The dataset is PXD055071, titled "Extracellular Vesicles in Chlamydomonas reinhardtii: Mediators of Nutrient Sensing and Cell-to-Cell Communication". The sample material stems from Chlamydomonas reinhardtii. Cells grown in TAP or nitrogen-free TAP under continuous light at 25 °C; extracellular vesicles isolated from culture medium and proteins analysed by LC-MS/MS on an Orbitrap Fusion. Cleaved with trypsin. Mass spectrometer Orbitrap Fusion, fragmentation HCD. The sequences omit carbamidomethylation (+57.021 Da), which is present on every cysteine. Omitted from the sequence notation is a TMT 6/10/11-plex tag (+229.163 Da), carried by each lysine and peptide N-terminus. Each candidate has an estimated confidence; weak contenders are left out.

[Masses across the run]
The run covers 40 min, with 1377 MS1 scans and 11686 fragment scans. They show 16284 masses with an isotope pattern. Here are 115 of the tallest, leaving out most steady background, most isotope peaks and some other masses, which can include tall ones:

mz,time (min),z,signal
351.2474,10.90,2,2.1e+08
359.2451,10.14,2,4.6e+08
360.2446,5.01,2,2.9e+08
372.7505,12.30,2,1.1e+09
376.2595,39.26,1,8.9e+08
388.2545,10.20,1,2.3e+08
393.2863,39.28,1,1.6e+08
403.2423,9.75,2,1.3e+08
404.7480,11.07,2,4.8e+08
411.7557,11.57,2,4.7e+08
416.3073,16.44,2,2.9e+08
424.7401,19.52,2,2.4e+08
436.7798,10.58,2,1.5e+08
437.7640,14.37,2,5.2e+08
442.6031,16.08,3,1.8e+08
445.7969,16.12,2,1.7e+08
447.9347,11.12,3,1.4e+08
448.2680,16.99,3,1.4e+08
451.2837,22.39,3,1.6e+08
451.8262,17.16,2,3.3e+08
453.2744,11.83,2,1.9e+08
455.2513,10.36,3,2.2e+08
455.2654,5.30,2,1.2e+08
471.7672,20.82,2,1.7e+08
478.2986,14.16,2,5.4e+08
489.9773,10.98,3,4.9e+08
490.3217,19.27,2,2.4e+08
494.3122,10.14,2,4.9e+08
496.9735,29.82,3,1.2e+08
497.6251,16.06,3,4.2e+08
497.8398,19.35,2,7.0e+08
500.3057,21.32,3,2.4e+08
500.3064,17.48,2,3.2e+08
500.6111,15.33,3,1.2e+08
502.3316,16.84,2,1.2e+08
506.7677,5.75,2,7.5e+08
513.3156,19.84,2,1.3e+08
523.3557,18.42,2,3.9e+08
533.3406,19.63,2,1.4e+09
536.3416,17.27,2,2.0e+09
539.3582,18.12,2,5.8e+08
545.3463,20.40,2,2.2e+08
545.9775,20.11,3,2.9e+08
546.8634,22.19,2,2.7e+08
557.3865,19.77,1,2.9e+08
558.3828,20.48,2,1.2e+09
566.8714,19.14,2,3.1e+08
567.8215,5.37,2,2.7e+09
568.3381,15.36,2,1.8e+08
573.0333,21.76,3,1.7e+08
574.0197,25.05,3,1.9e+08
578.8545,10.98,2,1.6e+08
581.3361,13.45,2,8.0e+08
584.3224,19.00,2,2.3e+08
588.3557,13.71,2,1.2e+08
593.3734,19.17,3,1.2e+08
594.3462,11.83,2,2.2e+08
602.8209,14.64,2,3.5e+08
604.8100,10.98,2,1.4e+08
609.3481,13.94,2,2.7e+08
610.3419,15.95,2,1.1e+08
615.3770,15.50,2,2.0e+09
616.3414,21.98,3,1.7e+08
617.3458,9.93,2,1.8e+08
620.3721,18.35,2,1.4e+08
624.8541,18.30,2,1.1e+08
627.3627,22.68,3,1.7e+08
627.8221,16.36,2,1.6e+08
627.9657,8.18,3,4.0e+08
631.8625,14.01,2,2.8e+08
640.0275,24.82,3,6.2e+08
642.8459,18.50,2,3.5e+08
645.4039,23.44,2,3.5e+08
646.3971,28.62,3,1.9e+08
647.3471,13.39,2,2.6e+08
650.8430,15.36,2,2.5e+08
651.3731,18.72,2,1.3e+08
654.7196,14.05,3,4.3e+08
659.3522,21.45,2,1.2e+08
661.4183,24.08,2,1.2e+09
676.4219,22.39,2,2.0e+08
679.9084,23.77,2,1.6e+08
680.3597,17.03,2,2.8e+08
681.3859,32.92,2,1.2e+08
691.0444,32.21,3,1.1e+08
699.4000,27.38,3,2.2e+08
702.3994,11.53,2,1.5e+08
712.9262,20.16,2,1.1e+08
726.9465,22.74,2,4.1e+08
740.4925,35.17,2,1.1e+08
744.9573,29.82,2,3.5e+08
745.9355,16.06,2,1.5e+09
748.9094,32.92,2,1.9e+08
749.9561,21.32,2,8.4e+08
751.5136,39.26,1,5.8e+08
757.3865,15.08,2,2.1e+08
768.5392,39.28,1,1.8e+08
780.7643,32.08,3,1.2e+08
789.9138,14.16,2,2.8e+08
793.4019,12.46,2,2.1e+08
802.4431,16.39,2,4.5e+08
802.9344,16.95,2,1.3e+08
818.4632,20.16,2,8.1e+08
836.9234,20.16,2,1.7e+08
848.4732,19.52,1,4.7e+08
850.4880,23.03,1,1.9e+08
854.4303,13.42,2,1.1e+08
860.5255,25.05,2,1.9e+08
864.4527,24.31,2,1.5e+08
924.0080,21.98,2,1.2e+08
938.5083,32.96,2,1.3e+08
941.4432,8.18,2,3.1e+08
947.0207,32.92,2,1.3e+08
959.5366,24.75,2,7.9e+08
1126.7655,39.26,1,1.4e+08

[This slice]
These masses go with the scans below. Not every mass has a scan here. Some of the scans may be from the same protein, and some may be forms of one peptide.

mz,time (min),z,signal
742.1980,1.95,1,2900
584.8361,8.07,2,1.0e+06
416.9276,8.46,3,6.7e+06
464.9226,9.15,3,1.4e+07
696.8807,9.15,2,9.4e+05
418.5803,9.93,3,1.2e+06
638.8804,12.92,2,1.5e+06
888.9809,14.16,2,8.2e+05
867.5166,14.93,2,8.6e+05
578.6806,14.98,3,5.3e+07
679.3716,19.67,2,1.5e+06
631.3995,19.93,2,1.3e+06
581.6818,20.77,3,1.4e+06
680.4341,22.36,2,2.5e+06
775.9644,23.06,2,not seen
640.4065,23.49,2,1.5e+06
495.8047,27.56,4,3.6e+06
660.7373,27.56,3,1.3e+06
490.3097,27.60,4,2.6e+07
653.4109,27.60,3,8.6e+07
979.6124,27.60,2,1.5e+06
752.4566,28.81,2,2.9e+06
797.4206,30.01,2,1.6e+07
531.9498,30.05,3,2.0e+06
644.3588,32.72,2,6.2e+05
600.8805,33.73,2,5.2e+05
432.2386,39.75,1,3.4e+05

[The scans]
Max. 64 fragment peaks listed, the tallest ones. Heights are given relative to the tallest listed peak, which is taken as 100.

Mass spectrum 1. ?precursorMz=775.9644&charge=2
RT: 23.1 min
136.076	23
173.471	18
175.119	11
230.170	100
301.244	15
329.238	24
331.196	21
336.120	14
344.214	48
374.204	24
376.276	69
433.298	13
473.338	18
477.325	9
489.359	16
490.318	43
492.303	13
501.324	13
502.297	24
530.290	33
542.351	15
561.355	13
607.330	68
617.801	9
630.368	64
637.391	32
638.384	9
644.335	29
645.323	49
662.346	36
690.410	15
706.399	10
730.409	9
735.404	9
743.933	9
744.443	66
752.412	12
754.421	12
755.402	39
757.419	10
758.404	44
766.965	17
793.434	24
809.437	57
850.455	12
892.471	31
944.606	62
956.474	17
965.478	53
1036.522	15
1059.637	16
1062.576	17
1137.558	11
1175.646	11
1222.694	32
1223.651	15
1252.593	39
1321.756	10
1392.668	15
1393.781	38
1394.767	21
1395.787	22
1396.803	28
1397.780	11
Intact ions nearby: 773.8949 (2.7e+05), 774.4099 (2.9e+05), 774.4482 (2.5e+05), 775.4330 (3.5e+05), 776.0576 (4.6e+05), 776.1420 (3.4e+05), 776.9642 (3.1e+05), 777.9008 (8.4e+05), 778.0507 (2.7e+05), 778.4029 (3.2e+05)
Interpreted peaks: 376.276 (y1 +K); 489.359 (y2 +L); 944.606 (y7); 1059.637 (y8 +D); 1222.694 (y9 +Y); 329.238 (b1 +V); 492.303 (b2 +Y); 607.330 (b3 +D); 1062.576 (b8); 1175.646 (b9 +L); 301.244 (a1); 766.965 (parent-H2O^2); 336.120 (int. YDG); 136.076 (imm Y); 230.170 (tag ion)
Candidate: VYDGPTTVLK
Match probability: 98%

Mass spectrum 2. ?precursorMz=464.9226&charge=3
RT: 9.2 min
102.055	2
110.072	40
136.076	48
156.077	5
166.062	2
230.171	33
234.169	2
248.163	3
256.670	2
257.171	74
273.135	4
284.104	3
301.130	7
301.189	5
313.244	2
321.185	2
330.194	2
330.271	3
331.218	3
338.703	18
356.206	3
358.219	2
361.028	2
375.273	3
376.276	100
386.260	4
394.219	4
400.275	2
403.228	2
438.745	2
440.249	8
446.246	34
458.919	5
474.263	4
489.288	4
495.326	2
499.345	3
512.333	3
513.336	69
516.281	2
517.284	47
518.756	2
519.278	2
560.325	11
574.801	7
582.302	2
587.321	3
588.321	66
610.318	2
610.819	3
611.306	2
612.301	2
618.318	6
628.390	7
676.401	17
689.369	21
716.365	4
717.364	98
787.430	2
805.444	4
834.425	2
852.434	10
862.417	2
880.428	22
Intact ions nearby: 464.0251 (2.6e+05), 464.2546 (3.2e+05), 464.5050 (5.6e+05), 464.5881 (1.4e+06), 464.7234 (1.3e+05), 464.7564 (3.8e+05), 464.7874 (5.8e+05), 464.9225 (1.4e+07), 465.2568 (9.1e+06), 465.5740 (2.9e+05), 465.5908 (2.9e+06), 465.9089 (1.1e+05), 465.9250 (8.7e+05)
Interpreted peaks: 376.276 (y1 +K); 513.336 (y2 +H); 257.171 (y2^2); 676.401 (y3 +Y); 338.703 (y3^2); 805.444 (y4 +E); 403.228 (y4^2); 438.745 (y5^2 +A); 474.263 (y6^2 +A); 331.218 (b1 +T); 446.246 (b2 +D); 517.284 (b3 +A); 588.321 (b4 +A); 717.364 (b5 +E); 880.428 (b6 +Y); 495.326 (y2-H2O); 330.194 (y3-NH3^2); 787.430 (y4-H2O); 394.219 (y4-H2O^2); 862.417 (b6-H2O); 489.288 (a3); 560.325 (a4); 689.369 (a5); 852.434 (a6); 458.919 (parent-H2O^3); 273.135 (int. YH-CO); 301.130 (int. YH); 102.055 (imm E); 110.072 (imm H); 136.076 (imm Y); 230.171 (tag ion)
Candidate: TDAAEYHK
Match probability: 99%

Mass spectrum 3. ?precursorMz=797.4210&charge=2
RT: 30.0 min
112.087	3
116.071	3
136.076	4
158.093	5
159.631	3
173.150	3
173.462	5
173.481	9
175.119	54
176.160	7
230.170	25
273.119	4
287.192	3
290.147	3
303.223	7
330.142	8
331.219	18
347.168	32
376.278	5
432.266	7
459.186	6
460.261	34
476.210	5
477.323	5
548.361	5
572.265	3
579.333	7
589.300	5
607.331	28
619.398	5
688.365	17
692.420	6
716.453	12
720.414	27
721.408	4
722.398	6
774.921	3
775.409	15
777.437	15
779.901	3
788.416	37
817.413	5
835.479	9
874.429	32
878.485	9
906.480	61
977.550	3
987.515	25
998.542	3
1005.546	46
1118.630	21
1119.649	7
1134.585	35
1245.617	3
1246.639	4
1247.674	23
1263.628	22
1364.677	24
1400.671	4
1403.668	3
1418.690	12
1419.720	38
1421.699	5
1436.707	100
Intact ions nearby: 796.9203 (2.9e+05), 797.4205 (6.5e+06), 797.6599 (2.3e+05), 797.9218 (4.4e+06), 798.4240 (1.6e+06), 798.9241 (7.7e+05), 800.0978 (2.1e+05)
Interpreted peaks: 175.119 (y1 +R); 290.147 (y2 +D); 347.168 (y3 +G); 476.210 (y4 +E); 589.300 (y5 +L); 688.365 (y6 +V); 817.413 (y7 +E); 874.429 (y8 +G); 987.515 (y9 +L); 1134.585 (y10 +F); 1263.628 (y11 +E); 331.219 (b1 +T); 460.261 (b2 +E); 607.331 (b3 +F); 720.414 (b4 +L); 777.437 (b5 +G); 906.480 (b6 +E); 1005.546 (b7 +V); 1118.630 (b8 +L); 1247.674 (b9 +E); 1419.720 (b11 +GD); 158.093 (y1-NH3); 273.119 (y2-NH3); 330.142 (y3-NH3); 459.186 (y4-NH3); 572.265 (y5-NH3); 1245.617 (y11-H2O); 303.223 (a1); 432.266 (a2); 579.333 (a3); 692.420 (a4); 878.485 (a6); 977.550 (a7); 788.416 (parent-H2O^2); 112.087 (imm R-NH3); 230.170 (tag ion)
Candidate: TEFLGEVLEGDR
Match probability: 99%

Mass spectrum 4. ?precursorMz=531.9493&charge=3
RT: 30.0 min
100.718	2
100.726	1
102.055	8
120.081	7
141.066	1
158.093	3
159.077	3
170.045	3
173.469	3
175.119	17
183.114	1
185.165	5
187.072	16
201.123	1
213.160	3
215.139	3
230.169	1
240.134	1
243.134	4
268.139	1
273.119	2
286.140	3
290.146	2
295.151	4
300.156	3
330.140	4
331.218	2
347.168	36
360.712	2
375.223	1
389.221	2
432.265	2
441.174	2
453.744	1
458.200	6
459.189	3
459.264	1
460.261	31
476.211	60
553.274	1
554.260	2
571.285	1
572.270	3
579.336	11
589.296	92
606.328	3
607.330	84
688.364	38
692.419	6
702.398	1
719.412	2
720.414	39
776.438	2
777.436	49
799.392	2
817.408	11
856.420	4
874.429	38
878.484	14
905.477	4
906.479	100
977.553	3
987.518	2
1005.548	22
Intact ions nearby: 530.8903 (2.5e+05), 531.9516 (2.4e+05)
Same neutral mass as scan 3, at another charge and at about the same time. Recurring here: scan 3's y2, y3, y4, y5, y6, y7, y8 and y9.
Interpreted peaks: 175.119 (y1 +R); 290.146 (y2 +D); 347.168 (y3 +G); 476.211 (y4 +E); 589.296 (y5 +L); 295.151 (y5^2); 688.364 (y6 +V); 817.408 (y7 +E); 874.429 (y8 +G); 987.518 (y9 +L); 331.218 (b1 +T); 460.261 (b2 +E); 607.330 (b3 +F); 720.414 (b4 +L); 777.436 (b5 +G); 906.479 (b6 +E); 1005.548 (b7 +V); 158.093 (y1-NH3); 273.119 (y2-NH3); 330.140 (y3-NH3); 458.200 (y4-H2O); 459.189 (y4-NH3); 571.285 (y5-H2O); 572.270 (y5-NH3); 799.392 (y7-H2O); 856.420 (y8-H2O); 702.398 (b4-H2O); 432.265 (a2); 579.336 (a3); 692.419 (a4); 878.484 (a6); 977.553 (a7); 159.077 (int. GE-CO); 185.165 (int. VL-CO); 187.072 (int. GE); 213.160 (int. VL); 215.139 (int. LE-CO); 243.134 (int. LE); 286.140 (int. GEV); 300.156 (int. LGE); 102.055 (imm E); 120.081 (imm F); 230.169 (tag ion)
Candidate: TEFLGEVLEGDR
Match probability: 99%

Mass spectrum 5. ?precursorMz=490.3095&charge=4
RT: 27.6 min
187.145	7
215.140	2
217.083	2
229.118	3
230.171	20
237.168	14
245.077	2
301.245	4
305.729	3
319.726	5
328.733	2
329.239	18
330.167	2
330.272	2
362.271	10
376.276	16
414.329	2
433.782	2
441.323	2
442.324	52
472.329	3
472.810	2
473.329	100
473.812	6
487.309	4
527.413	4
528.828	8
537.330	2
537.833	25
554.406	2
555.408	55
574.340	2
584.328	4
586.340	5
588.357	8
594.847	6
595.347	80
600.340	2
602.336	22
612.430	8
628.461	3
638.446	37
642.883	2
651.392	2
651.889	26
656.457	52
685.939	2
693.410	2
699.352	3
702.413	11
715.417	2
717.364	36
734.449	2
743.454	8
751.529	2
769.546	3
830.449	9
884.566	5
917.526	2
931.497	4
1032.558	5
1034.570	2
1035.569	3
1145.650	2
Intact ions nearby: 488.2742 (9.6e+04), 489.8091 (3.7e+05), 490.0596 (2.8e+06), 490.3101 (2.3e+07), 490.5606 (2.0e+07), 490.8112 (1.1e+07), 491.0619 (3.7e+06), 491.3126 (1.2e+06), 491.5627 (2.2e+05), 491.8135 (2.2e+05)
Interpreted peaks: 376.276 (y1 +K); 473.329 (y2 +P); 237.168 (y2^2); 588.357 (y3 +D); 537.833 (y5^2 +EK); 595.347 (y6^2 +D); 651.889 (y7^2 +L); 702.413 (y8^2 +T); 329.239 (b1 +V); 442.324 (b2 +L); 555.408 (b3 +L); 656.457 (b4 +T); 769.546 (b5 +L); 884.566 (b6 +D); 685.939 (b8^2 +EK); 743.454 (b9^2 +D); 528.828 (y5-H2O^2); 586.340 (y6-H2O^2); 642.883 (y7-H2O^2); 693.410 (y8-H2O^2); 638.446 (b4-H2O); 751.529 (b5-H2O); 734.449 (b9-H2O^2); 301.245 (a1); 414.329 (a2); 527.413 (a3); 628.461 (a4); 187.145 (int. LT-CO); 215.140 (int. LT); 217.083 (int. DE-CO); 229.118 (int. LD); 245.077 (int. DE); 330.167 (int. TLD); 487.309 (int. EK); 584.328 (int. DEK-H2O); 602.336 (int. DEK); 715.417 (int. LDEK); 717.364 (int. DEKD); 230.171 (tag ion)
Candidate: VLLTLDEKDPK
Match probability: 99%

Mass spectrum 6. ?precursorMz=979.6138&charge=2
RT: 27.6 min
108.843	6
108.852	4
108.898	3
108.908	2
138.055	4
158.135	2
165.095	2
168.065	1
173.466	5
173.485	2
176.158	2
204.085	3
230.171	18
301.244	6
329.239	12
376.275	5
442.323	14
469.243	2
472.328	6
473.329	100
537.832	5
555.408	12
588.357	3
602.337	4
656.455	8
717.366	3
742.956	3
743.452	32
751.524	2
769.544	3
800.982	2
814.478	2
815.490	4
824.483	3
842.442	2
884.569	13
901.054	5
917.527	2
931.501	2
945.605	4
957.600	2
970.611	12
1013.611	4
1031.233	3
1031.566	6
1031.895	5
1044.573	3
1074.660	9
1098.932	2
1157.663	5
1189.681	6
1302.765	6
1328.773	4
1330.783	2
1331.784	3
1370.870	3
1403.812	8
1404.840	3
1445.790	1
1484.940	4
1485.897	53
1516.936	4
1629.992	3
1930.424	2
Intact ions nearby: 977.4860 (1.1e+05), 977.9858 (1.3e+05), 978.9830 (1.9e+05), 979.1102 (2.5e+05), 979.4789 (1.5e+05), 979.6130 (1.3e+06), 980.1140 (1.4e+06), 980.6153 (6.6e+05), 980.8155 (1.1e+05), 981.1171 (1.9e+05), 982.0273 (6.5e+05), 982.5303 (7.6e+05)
Same neutral mass as scan 5, in a different charge state and at about the same time. The peaks in common include that scan's b4, b5, b6, b9^2, y1, y2, y3 and y5^2.
Interpreted peaks: 376.275 (y1 +K); 473.329 (y2 +P); 588.357 (y3 +D); 945.605 (y4 +K); 1074.660 (y5 +E); 537.832 (y5^2); 1189.681 (y6 +D); 1302.765 (y7 +L); 1403.812 (y8 +T); 1629.992 (y10 +LL); 815.490 (y10^2); 329.239 (b1 +V); 442.323 (b2 +L); 555.408 (b3 +L); 656.455 (b4 +T); 769.544 (b5 +L); 884.569 (b6 +D); 1013.611 (b7 +E); 1370.870 (b8 +K); 1485.897 (b9 +D); 743.452 (b9^2); 751.524 (b5-H2O); 301.244 (a1); 970.611 (parent-H2O^2); 602.337 (int. DEK); 717.366 (int. DEKD); 230.171 (tag ion)
Candidate: VLLTLDEKDPK
Match probability: 99%

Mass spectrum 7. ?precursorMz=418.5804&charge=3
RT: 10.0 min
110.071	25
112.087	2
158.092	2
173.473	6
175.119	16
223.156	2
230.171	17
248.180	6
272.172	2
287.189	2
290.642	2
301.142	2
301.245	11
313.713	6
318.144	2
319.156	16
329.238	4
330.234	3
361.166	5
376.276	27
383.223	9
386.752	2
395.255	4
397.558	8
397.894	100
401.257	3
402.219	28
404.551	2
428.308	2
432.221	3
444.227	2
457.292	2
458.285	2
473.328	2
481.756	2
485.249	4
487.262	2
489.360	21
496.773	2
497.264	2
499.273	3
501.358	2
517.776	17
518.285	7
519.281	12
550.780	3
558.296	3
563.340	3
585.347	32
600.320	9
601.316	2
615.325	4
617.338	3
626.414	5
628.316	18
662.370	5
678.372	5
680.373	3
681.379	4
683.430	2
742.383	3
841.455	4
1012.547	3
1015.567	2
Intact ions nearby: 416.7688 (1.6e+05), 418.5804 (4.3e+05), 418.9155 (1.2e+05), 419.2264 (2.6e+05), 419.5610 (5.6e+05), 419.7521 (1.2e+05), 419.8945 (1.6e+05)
Interpreted peaks: 376.276 (y1 +K); 489.360 (y2 +L); 626.414 (y3 +H); 313.713 (y3^2); 287.189 (b1 +G); 402.219 (b2 +D); 499.273 (b3 +P); 628.316 (b4 +E); 600.320 (a4); 110.071 (imm H); 230.171 (tag ion)
Candidate: GDPEHLK
Match probability: 80%
Lower-ranked matches: other - 20%

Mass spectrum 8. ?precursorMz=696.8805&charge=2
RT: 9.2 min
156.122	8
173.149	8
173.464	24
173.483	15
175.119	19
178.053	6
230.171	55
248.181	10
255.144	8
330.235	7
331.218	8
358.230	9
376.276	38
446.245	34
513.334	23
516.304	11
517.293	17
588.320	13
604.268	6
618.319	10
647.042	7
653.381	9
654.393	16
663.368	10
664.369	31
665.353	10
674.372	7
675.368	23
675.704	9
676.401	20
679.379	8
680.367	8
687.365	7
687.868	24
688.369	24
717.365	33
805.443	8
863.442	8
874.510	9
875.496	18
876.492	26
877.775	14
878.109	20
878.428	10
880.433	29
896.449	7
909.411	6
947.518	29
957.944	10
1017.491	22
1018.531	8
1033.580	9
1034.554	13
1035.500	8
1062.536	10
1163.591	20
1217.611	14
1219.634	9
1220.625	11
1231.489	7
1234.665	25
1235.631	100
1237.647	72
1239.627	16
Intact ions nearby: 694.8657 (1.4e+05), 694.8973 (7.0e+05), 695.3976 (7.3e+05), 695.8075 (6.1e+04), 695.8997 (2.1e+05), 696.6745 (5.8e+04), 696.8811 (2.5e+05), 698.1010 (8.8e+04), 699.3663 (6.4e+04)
The same neutral mass as scan 2, in a different charge state and at about the same time. Recurring here: that scan's b2, b4, b5, b6, y1, y2, y3 and y4.
Interpreted peaks: 376.276 (y1 +K); 513.334 (y2 +H); 676.401 (y3 +Y); 805.443 (y4 +E); 947.518 (y6 +AA); 1062.536 (y7 +D); 331.218 (b1 +T); 446.245 (b2 +D); 588.320 (b4 +AA); 717.365 (b5 +E); 880.433 (b6 +Y); 1017.491 (b7 +H); 687.868 (parent-H2O^2); 688.369 (parent-NH3^2); 230.171 (tag ion)
Candidate: TDAAEYHK
Match probability: 99%

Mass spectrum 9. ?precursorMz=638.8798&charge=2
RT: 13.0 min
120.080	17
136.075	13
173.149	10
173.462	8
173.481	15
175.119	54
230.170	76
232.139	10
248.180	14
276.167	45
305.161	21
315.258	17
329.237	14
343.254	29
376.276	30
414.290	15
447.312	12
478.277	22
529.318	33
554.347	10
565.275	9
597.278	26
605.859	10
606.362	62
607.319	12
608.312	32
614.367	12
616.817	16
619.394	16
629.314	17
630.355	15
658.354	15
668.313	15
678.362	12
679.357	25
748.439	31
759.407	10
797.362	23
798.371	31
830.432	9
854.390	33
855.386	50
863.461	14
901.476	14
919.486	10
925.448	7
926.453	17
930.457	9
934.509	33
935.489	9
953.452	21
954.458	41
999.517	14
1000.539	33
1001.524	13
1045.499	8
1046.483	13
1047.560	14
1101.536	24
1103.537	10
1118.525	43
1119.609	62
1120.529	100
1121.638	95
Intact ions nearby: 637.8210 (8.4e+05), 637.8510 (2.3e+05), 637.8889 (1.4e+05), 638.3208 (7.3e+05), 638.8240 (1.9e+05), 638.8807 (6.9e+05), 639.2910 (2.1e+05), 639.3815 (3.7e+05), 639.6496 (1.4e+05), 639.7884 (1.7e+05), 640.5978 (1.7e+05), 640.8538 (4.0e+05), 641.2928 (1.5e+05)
Interpreted peaks: 376.276 (y1 +K); 447.312 (y2 +A); 619.394 (y4 +TA); 748.439 (y5 +E); 863.461 (y6 +D); 934.509 (y7 +A); 343.254 (b1 +L); 414.290 (b2 +A); 529.318 (b3 +D); 658.354 (b4 +E); 759.407 (b5 +T); 830.432 (b6 +A); 901.476 (b7 +A); 315.258 (a1); 630.355 (parent-NH3^2); 230.170 (tag ion)
Candidate: LADETAAK
Match probability: 99%

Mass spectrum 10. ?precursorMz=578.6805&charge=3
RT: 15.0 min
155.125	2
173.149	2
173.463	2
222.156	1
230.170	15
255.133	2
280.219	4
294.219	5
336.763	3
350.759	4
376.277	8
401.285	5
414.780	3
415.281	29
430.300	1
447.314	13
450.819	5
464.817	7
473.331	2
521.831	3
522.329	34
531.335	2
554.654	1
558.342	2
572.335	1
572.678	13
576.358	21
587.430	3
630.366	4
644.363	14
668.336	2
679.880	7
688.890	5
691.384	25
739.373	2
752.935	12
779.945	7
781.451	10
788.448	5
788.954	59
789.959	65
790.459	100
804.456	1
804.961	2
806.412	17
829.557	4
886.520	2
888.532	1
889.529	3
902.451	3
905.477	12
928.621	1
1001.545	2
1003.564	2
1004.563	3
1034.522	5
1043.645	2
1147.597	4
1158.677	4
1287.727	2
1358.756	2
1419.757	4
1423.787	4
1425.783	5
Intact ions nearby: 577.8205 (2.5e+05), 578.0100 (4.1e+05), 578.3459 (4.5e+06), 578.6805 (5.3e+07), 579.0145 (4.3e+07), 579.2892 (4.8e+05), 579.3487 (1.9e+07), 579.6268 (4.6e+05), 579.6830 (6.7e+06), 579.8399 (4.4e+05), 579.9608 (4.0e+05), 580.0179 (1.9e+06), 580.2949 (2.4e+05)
Interpreted peaks: 376.277 (y1 +K); 447.314 (y2 +A); 576.358 (y3 +E); 691.384 (y4 +D); 806.412 (y5 +D); 905.477 (y6 +V); 1034.522 (y7 +E); 1147.597 (y8 +L); 587.430 (b1 +K); 294.219 (b1^2); 350.759 (b2^2 +L); 829.557 (b3 +E); 415.281 (b3^2); 928.621 (b4 +V); 464.817 (b4^2); 1043.645 (b5 +D); 522.329 (b5^2); 1158.677 (b6 +D); 1287.727 (b7 +E); 644.363 (b7^2); 1358.756 (b8 +A); 679.880 (b8^2); 558.342 (y3-H2O); 572.678 (parent-H2O^3); 230.170 (tag ion)
Candidate: KLEVDDEAK
Match probability: 99%

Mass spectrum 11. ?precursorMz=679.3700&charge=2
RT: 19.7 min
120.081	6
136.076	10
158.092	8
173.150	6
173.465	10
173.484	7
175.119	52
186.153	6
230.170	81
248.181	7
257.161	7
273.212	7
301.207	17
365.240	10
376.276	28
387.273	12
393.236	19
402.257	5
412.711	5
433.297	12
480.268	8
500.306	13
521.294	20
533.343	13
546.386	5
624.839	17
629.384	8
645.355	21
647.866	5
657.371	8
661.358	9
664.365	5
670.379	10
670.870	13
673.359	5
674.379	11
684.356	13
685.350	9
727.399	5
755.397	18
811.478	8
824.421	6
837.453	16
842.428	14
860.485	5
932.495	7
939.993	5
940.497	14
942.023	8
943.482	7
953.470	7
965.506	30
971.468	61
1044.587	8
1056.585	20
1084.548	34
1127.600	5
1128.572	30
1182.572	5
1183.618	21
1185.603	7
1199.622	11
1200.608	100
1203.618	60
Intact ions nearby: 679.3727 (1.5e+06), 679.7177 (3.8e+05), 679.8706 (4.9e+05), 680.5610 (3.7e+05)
Interpreted peaks: 175.119 (y1 +R); 387.273 (y3 +LV); 674.379 (y6 +ASE); 837.453 (y7 +Y); 965.506 (y8 +Q); 393.236 (b1 +Y); 521.294 (b2 +Q); 684.356 (b3 +Y); 755.397 (b4 +A); 842.428 (b5 +S); 971.468 (b6 +E); 1084.548 (b7 +L); 1183.618 (b8 +V); 158.092 (y1-NH3); 257.161 (y2-NH3); 824.421 (b5-H2O); 953.470 (b6-H2O); 365.240 (a1); 727.399 (a4); 136.076 (imm Y); 230.170 (tag ion)
Candidate: YQYASELVR
Match probability: 99%

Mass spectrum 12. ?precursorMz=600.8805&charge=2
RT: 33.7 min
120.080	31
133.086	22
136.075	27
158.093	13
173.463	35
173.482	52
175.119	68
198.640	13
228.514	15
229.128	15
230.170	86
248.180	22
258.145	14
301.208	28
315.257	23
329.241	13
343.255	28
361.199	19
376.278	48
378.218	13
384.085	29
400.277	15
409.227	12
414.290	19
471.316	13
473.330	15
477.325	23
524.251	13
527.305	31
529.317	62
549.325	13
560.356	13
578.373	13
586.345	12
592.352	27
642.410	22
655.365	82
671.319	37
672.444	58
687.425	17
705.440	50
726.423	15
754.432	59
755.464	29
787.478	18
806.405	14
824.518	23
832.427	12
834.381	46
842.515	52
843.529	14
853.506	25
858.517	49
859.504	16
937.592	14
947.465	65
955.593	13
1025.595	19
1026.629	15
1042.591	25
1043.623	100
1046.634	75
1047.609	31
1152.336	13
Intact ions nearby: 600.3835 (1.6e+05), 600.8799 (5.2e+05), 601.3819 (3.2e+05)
Interpreted peaks: 175.119 (y1 +R); 672.444 (y6); 787.478 (y7 +D); 858.517 (y8 +A); 343.255 (b1 +I); 414.290 (b2 +A); 529.317 (b3 +D); 642.410 (b4 +I); 842.515 (b6 +LS); 955.593 (b7 +L); 1026.629 (b8 +A); 158.093 (y1-NH3); 229.128 (y2-NH3); 824.518 (b6-H2O); 937.592 (b7-H2O); 315.257 (a1); 230.170 (tag ion)
Candidate: IADILSLAR
Match probability: 95%

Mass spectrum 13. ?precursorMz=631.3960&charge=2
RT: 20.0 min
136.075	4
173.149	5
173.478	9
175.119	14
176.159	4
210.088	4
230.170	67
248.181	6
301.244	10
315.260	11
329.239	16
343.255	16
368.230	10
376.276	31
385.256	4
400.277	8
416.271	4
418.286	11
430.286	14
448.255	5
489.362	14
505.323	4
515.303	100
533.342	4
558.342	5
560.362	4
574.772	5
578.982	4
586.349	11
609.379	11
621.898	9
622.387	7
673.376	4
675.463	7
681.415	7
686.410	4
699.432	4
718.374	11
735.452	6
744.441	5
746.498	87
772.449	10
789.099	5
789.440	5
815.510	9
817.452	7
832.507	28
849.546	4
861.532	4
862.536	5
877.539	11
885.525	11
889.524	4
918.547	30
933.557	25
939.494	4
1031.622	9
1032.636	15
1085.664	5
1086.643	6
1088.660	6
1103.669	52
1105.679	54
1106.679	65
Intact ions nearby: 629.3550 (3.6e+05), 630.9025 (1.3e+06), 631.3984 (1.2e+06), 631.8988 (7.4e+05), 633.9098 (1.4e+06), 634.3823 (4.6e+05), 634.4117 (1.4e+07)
Interpreted peaks: 175.119 (y1 +R); 385.256 (y3 +PL); 735.452 (y7); 368.230 (y7^2); 832.507 (y8 +P); 933.557 (y9 +T); 329.239 (b1 +V); 430.286 (b2 +T); 681.415 (b5 +PPG); 877.539 (b7 +PV); 301.244 (a1); 849.546 (a7); 622.387 (parent-H2O^2); 230.170 (tag ion)
Candidate: VTPPGPVPLR
Match probability: 99%

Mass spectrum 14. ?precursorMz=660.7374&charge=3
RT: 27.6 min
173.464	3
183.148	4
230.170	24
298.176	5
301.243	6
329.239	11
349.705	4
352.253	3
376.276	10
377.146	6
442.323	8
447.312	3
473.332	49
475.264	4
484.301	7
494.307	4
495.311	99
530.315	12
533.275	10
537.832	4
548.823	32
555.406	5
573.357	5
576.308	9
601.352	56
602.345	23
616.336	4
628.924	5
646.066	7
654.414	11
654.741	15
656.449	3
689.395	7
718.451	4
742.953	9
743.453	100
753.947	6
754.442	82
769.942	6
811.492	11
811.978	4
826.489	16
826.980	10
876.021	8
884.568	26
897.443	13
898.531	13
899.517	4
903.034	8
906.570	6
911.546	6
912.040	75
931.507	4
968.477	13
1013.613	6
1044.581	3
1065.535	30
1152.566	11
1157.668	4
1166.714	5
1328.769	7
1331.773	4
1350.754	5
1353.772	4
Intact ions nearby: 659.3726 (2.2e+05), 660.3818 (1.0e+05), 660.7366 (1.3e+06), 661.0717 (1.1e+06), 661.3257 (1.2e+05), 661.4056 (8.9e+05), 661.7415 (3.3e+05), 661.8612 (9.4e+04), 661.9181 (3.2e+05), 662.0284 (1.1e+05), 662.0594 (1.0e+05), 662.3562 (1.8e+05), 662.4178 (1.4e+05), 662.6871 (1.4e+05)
Relative to scan 6, the neutral mass is about 21.98 Da heavier. The peaks in common include that scan's b1, b2, b3, b4, b6, b7, y1 and y2. Shifted by that mass, divided by the ion's charge: scan 6's b9^2 to 754.442, y5^2 to 548.823, y10^2 to 826.489.
Interpreted peaks: 376.276 (y1 +K); 473.332 (y2 +P); 484.301 (y4^2 +KD(na)); 548.823 (y5^2 +E); 769.942 (y9^2); 826.489 (y10^2 +L); 329.239 (b1 +V); 442.323 (b2 +L); 555.406 (b3 +L); 656.449 (b4 +T); 884.568 (b6 +LD); 1013.613 (b7 +E); 754.442 (b9^2 +KD(na)); 301.243 (a1); 654.741 (parent-H2O^3); 230.170 (tag ion)
Candidate: VLLTLDEKDPK with a sodium ion in place of a proton (+21.982 Da) (unlocalised)
Match probability: 90%

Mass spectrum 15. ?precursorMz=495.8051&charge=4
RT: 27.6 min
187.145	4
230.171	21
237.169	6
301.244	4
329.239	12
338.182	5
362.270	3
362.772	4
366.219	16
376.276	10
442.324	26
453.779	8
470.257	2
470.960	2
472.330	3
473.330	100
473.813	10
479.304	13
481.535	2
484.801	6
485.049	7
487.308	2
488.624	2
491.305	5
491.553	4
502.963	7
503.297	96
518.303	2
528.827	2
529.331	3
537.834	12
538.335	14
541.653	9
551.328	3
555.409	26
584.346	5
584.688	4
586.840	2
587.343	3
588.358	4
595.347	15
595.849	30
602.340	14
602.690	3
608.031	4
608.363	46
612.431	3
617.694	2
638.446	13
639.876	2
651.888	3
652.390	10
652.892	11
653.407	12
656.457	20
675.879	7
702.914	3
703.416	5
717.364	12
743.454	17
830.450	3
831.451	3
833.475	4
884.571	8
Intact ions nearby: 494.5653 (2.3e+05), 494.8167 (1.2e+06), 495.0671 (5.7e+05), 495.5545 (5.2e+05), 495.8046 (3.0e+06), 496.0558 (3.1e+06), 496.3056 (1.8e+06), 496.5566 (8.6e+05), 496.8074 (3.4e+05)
Same neutral mass as scan 14, in a different charge state and at about the same time. A modification may sit on another residue here, which would move the fragments between the two sites. Recurring here: that scan's b1, b2, b3, b4, y1 and y2.
Interpreted peaks: 376.276 (y1 +K); 473.330 (y2 +P); 237.169 (y2^2); 588.358 (y3 +D); 537.834 (y5^2 +EK); 551.328 (y10^3); 329.239 (b1 +V); 442.324 (b2 +L); 555.409 (b3 +L); 656.457 (b4 +T); 528.827 (y5-H2O^2); 638.446 (b4-H2O); 301.244 (a1); 491.305 (parent-H2O^4); 491.553 (parent-NH3^4); 602.340 (int. EKD); 230.171 (tag ion); 538.335 (y5^2 13C)
Candidate: VLLTLDEKDPK with a sodium ion in place of a proton (+21.982 Da) (unlocalised)
Match probability: 90%

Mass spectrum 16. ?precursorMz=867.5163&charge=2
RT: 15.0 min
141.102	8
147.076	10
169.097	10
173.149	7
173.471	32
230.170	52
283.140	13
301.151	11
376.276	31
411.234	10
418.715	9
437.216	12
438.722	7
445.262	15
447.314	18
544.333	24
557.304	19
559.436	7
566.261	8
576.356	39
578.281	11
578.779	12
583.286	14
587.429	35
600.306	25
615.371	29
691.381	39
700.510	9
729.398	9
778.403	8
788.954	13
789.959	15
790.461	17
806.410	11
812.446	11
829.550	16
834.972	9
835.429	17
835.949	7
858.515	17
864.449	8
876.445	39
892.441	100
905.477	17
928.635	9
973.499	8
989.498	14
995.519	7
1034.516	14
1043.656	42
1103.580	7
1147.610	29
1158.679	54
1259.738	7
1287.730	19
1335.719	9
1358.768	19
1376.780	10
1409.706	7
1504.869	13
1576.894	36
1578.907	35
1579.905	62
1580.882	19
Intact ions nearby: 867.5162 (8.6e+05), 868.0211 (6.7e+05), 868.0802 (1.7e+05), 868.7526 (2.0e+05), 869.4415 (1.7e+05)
The same neutral mass as scan 10, in a different charge state and at about the same time. Recurring here: that scan's y1, y2, y3, y4, y5, y6, y7 and y8.
Interpreted peaks: 376.276 (y1 +K); 447.314 (y2 +A); 576.356 (y3 +E); 691.381 (y4 +D); 806.410 (y5 +D); 905.477 (y6 +V); 1034.516 (y7 +E); 1147.610 (y8 +L); 587.429 (b1 +K); 700.510 (b2 +L); 829.550 (b3 +E); 928.635 (b4 +V); 1043.656 (b5 +D); 1158.679 (b6 +D); 1287.730 (b7 +E); 1358.768 (b8 +A); 559.436 (a1); 858.515 (parent-H2O^2); 230.170 (tag ion)
Candidate: KLEVDDEAK
Match probability: 99%

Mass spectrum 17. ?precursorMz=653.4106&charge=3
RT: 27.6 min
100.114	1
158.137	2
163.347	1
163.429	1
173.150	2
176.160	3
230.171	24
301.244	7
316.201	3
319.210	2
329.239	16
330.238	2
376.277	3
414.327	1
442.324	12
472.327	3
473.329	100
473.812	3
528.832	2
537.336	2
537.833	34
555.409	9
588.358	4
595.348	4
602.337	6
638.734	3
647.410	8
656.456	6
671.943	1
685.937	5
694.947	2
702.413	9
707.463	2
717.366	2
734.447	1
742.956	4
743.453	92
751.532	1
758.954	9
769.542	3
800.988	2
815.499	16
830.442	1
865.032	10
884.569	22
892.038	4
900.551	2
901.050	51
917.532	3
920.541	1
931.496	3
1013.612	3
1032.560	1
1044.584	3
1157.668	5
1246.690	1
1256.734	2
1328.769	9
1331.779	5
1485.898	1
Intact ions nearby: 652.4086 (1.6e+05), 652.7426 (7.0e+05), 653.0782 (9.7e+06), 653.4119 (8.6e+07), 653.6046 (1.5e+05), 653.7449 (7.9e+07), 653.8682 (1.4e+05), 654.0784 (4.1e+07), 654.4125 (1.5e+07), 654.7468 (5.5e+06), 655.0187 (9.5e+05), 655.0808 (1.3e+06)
Same neutral mass as scan 5, in a different charge state and at about the same time. Shared peaks include scan 5's b8^2, b9^2, y1, y2, y3, y5^2, y6^2 and y8^2.
Interpreted peaks: 376.277 (y1 +K); 473.329 (y2 +P); 588.358 (y3 +D); 537.833 (y5^2 +EK); 595.348 (y6^2 +D); 702.413 (y8^2 +TL); 758.954 (y9^2 +L); 815.499 (y10^2 +L); 329.239 (b1 +V); 442.324 (b2 +L); 555.409 (b3 +L); 656.456 (b4 +T); 769.542 (b5 +L); 884.569 (b6 +D); 1013.612 (b7 +E); 685.937 (b8^2 +K); 1485.898 (b9 +D); 743.453 (b9^2); 528.832 (y5-H2O^2); 751.532 (b5-H2O); 734.447 (b9-H2O^2); 301.244 (a1); 414.327 (a2); 647.410 (parent-H2O^3); 602.337 (int. DEK); 717.366 (int. DEKD); 230.171 (tag ion)
Candidate: VLLTLDEKDPK
Match probability: 99%

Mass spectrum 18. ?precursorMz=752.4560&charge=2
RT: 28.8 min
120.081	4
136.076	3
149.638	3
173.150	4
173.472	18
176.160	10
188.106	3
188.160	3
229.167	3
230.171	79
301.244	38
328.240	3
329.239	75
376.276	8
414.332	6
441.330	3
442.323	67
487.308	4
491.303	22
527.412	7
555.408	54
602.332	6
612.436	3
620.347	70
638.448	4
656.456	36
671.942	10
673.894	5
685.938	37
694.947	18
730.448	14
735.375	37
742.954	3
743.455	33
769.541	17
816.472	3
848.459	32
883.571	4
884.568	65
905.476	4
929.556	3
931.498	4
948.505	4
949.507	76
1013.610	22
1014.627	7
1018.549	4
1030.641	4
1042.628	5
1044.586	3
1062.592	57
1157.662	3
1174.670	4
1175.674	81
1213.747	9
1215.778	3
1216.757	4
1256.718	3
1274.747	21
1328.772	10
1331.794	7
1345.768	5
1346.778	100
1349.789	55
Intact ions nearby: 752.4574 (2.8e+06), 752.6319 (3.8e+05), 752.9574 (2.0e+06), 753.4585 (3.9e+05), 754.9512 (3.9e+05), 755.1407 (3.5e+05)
Against scan 5, the neutral mass is about 454.31 Da lighter. The peaks in common include that scan's b1, b2, b3, b4, b5, b6 and b8^2.
Interpreted peaks: 491.303 (y2 +KD); 620.347 (y3 +E); 735.375 (y4 +D); 848.459 (y5 +L); 949.507 (y6 +T); 1062.592 (y7 +L); 1175.674 (y8 +L); 329.239 (b1 +V); 442.323 (b2 +L); 555.408 (b3 +L); 656.456 (b4 +T); 769.541 (b5 +L); 884.568 (b6 +D); 1013.610 (b7 +E); 685.938 (b8^2 +K); 602.332 (y3-H2O); 931.498 (y6-H2O); 1044.586 (y7-H2O); 1157.662 (y8-H2O); 638.448 (b4-H2O); 301.244 (a1); 414.332 (a2); 527.412 (a3); 743.455 (parent-H2O^2); 487.308 (int. EK); 230.171 (tag ion)
Candidate: VLLTLDEKD
Match probability: 99%

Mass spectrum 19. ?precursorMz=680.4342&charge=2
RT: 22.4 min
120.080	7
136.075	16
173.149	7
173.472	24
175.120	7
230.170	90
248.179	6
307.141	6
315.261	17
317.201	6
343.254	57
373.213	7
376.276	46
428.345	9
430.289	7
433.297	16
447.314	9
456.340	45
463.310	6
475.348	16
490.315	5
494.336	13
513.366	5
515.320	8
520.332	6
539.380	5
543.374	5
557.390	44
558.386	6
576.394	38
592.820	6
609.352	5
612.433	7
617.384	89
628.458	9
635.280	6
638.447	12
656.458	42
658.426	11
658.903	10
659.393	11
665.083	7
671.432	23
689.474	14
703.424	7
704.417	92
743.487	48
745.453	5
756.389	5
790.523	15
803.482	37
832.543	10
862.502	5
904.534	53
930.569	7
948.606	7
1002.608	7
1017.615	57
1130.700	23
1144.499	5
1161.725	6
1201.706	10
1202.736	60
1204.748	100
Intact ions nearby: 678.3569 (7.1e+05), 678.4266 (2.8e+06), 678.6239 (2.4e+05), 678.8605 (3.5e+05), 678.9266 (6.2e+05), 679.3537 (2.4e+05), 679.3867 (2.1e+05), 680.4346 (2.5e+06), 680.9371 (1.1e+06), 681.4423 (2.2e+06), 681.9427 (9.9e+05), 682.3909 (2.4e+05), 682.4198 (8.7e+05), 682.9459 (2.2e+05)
Interpreted peaks: 376.276 (y1 +K); 433.297 (y2 +G); 520.332 (y3 +S); 617.384 (y4 +P); 704.417 (y5 +S); 803.482 (y6 +V); 904.534 (y7 +T); 1017.615 (y8 +L); 343.254 (b1 +L); 456.340 (b2 +L); 557.390 (b3 +T); 656.458 (b4 +V); 743.487 (b5 +S); 539.380 (b3-H2O); 638.447 (b4-H2O); 315.261 (a1); 428.345 (a2); 628.458 (a4); 671.432 (parent-H2O^2); 230.170 (tag ion)
Candidate: LLTVSPSGK
Match probability: 99%

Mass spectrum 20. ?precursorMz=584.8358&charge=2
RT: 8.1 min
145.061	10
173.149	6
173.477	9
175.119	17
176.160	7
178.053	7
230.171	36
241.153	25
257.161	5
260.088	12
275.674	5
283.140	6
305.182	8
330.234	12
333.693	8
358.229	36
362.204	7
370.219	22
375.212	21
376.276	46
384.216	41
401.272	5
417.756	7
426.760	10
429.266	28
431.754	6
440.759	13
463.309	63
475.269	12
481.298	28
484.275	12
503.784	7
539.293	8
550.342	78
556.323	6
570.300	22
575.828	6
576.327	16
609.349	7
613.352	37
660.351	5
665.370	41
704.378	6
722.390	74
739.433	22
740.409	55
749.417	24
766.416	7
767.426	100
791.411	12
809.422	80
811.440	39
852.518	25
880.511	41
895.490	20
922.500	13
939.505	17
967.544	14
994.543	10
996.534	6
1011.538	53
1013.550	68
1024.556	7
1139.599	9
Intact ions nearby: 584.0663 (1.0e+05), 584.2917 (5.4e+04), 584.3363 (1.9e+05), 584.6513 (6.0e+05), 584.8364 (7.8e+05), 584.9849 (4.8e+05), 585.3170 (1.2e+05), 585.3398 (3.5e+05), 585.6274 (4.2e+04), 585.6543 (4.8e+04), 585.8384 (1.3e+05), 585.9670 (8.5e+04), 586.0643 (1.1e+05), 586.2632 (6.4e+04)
Interpreted peaks: 175.119 (y1 +R); 556.323 (y5); 740.409 (y7 +PS); 811.440 (y8 +A); 358.229 (b1 +Q); 429.266 (b2 +A); 613.352 (b4 +PS); 767.426 (b6 +PG); 895.490 (b7 +Q); 994.543 (b8 +V); 257.161 (y2-NH3); 539.293 (y5-NH3); 722.390 (y7-H2O); 749.417 (b6-H2O); 330.234 (a1); 401.272 (a2); 739.433 (a6); 575.828 (parent-H2O^2); 576.327 (parent-NH3^2); 283.140 (int. PGQ); 230.171 (tag ion)
Candidate: QAPSPGQVR
Match probability: 99%

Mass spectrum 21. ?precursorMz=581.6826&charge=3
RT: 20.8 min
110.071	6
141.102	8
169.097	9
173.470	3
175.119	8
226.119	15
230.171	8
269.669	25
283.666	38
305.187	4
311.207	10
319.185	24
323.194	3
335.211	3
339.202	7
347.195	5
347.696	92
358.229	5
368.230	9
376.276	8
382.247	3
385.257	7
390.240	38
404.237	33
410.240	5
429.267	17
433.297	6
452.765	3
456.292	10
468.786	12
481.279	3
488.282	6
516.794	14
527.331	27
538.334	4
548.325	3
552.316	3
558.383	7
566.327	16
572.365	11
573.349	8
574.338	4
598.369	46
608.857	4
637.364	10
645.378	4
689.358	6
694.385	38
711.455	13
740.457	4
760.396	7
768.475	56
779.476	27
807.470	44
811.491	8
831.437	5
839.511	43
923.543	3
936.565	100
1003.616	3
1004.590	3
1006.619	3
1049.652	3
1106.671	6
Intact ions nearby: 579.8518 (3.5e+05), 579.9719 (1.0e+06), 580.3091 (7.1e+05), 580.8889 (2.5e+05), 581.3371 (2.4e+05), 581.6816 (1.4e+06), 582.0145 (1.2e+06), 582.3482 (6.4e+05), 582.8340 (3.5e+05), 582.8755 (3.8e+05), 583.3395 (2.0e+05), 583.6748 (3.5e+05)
Interpreted peaks: 175.119 (y1 +R); 385.257 (y3 +PL); 456.292 (y4 +A); 527.331 (y5 +A); 598.369 (y6 +A); 711.455 (y7 +L); 768.475 (y8 +G); 839.511 (y9 +A); 936.565 (y10 +P); 468.786 (y10^2); 1049.652 (y11 +L); 1106.671 (y12 +G); 358.229 (b1 +Q); 429.267 (b2 +A); 566.327 (b3 +H); 283.666 (b3^2); 637.364 (b4 +A); 319.185 (b4^2); 694.385 (b5 +G); 347.696 (b5^2); 807.470 (b6 +L); 404.237 (b6^2); 452.765 (b7^2 +P); 488.282 (b8^2 +A); 516.794 (b9^2 +G); 608.857 (b11^2 +LA); 368.230 (y3-NH3); 538.334 (a3); 779.476 (a6); 141.102 (int. PA-CO); 169.097 (int. PA); 226.119 (int. PAG); 339.202 (int. AGLP); 410.240 (int. PAGLA); 481.279 (int. PAGLAA); 110.071 (imm H); 230.171 (tag ion)
Candidate: QAHAGLPAGLAAAPLR
Match probability: 99%

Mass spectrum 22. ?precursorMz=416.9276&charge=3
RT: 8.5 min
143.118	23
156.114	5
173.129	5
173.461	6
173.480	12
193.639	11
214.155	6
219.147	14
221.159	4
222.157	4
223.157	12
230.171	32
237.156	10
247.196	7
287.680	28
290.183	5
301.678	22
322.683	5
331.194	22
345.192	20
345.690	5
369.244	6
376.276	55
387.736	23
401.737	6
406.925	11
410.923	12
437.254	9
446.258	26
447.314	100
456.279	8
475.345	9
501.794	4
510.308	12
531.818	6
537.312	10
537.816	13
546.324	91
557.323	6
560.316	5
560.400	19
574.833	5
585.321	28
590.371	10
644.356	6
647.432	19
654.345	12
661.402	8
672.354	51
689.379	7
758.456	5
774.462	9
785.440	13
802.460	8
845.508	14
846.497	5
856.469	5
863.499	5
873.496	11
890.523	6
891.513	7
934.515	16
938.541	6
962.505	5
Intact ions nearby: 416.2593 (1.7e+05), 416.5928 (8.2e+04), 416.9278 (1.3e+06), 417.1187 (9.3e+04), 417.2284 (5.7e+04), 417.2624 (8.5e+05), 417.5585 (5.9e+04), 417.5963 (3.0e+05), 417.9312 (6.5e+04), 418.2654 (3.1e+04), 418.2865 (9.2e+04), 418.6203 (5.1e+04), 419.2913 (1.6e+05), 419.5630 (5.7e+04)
Interpreted peaks: 376.276 (y1 +K); 447.314 (y2 +A); 560.400 (y3 +L); 647.432 (y4 +S); 863.499 (y6 +SE); 193.639 (b1^2 +R); 237.156 (b2^2 +S); 301.678 (b3^2 +E); 689.379 (b4 +S); 345.192 (b4^2); 802.460 (b5 +L); 401.737 (b5^2); 873.496 (b6 +A); 437.254 (b6^2); 758.456 (y5-H2O); 845.508 (y6-H2O); 456.279 (b2-NH3); 585.321 (b3-NH3); 672.354 (b4-NH3); 785.440 (b5-NH3); 856.469 (b6-NH3); 410.923 (parent-H2O^3); 230.171 (tag ion)
Candidate: RSESLAK
Match probability: 99%

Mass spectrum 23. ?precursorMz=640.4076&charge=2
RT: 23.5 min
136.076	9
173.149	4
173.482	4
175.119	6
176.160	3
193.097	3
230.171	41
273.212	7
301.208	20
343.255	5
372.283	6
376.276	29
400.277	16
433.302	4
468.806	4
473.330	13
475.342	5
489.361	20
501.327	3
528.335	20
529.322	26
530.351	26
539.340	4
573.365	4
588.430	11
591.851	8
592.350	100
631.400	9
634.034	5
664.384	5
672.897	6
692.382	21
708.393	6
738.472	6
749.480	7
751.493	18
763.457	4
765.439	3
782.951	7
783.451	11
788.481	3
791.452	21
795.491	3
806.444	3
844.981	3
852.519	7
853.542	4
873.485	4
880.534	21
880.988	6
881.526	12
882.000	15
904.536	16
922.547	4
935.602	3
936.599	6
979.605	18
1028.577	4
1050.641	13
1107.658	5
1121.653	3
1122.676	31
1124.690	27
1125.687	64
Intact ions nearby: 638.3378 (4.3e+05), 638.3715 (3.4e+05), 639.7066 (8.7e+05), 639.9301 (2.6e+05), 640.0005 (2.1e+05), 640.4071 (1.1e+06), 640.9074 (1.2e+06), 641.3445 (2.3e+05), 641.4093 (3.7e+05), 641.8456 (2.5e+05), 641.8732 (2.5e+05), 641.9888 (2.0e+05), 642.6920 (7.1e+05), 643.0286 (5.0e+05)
Interpreted peaks: 376.276 (y1 +K); 489.361 (y2 +L); 588.430 (y3 +V); 751.493 (y4 +Y); 880.534 (y5 +E); 979.605 (y6 +V); 301.208 (b1 +A); 400.277 (b2 +V); 529.322 (b3 +E); 692.382 (b4 +Y); 791.452 (b5 +V); 904.536 (b6 +L); 273.212 (a1); 372.283 (a2); 501.327 (a3); 664.384 (a4); 763.457 (a5); 631.400 (parent-H2O^2); 136.076 (imm Y); 230.171 (tag ion)
Candidate: AVEYVLK
Match probability: 99%

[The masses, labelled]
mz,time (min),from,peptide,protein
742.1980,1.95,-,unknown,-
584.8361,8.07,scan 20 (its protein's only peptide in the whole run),QAPSPGQVR,CUB domain-containing protein (A0A2K3DSK0) (rests on one peptide)
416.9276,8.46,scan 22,RSESLAK,40S ribosomal protein S6 (A8J1G8)
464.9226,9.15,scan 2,TDAAEYHK,40S ribosomal protein S6 (A8J1G8)
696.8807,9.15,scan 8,TDAAEYHK,40S ribosomal protein S6 (A8J1G8)
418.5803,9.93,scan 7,GDPEHLK (uncertain),"DYF13, if the peptide is right"
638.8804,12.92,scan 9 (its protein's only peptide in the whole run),LADETAAK,Kinesin motor domain-containing protein (A0A2K3CTI1) (rests on one peptide)
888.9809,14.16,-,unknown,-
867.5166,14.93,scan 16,KLEVDDEAK,40S ribosomal protein S6 (A8J1G8)
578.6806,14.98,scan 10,KLEVDDEAK,40S ribosomal protein S6 (A8J1G8)
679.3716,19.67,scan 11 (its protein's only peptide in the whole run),YQYASELVR,Pherophorin domain-containing protein (A0A2K3DYH1) (rests on one peptide)
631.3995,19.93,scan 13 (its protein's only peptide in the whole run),VTPPGPVPLR,Uncharacterized protein (A8IVP1) (rests on one peptide)
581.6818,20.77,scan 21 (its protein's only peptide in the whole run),QAHAGLPAGLAAAPLR,Uncharacterized protein (A0A2K3D8S7) (rests on one peptide)
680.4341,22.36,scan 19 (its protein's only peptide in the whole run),LLTVSPSGK,Calmodulin (A0A2K3E512) (rests on one peptide)
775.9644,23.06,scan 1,VYDGPTTVLK,1-phosphatidylinositol-4-phosphate 5-kinase (A0A2K3DEZ1)
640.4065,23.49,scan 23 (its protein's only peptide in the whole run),AVEYVLK,Adenylosuccinate lyase (A0A2K3CZ88) (rests on one peptide)
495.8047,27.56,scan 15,VLLTLDEKDPK with a sodium ion in place of a proton (+21.982 Da) (unlocalised),Uncharacterized protein (A8JGF8)
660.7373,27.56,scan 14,VLLTLDEKDPK + a sodium ion in place of a proton (+21.982 Da) (site open),Uncharacterized protein (A8JGF8)
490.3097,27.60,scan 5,VLLTLDEKDPK,Uncharacterized protein (A8JGF8)
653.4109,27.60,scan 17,VLLTLDEKDPK,Uncharacterized protein (A8JGF8)
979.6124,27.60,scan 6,VLLTLDEKDPK,Uncharacterized protein (A8JGF8)
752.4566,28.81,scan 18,VLLTLDEKD,Uncharacterized protein (A8JGF8)
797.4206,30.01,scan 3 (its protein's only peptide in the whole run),TEFLGEVLEGDR,Transmembrane 9 superfamily member (A0A2K3CTZ8) (rests on one peptide)
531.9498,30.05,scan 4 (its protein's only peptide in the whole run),TEFLGEVLEGDR,Transmembrane 9 superfamily member (A0A2K3CTZ8) (rests on one peptide)
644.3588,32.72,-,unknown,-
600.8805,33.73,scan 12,IADILSLAR,1-phosphatidylinositol-4-phosphate 5-kinase (A0A2K3DEZ1)
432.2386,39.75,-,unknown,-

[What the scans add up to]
- Scans 1 and 12: 2 peptides of 1-phosphatidylinositol-4-phosphate 5-kinase (CHLRE_09g400478v5, A0A2K3DEZ1). These scans cover residues 747-755 and 773-782 of its 953 residues.
- Scans 2, 8, 10, 16 and 22: 3 peptides of 40S ribosomal protein S6 (CHLRE_09g400650v5, A8J1G8). These scans cover residues 15-23, 208-215 and 228-234 of its 248 residues.
- Scans 5, 6, 14, 15, 17 and 18: 2 peptides of Uncharacterized protein (CHLRE_08g359750v5, A8JGF8). These scans cover residues 60-70 of its 190 residues.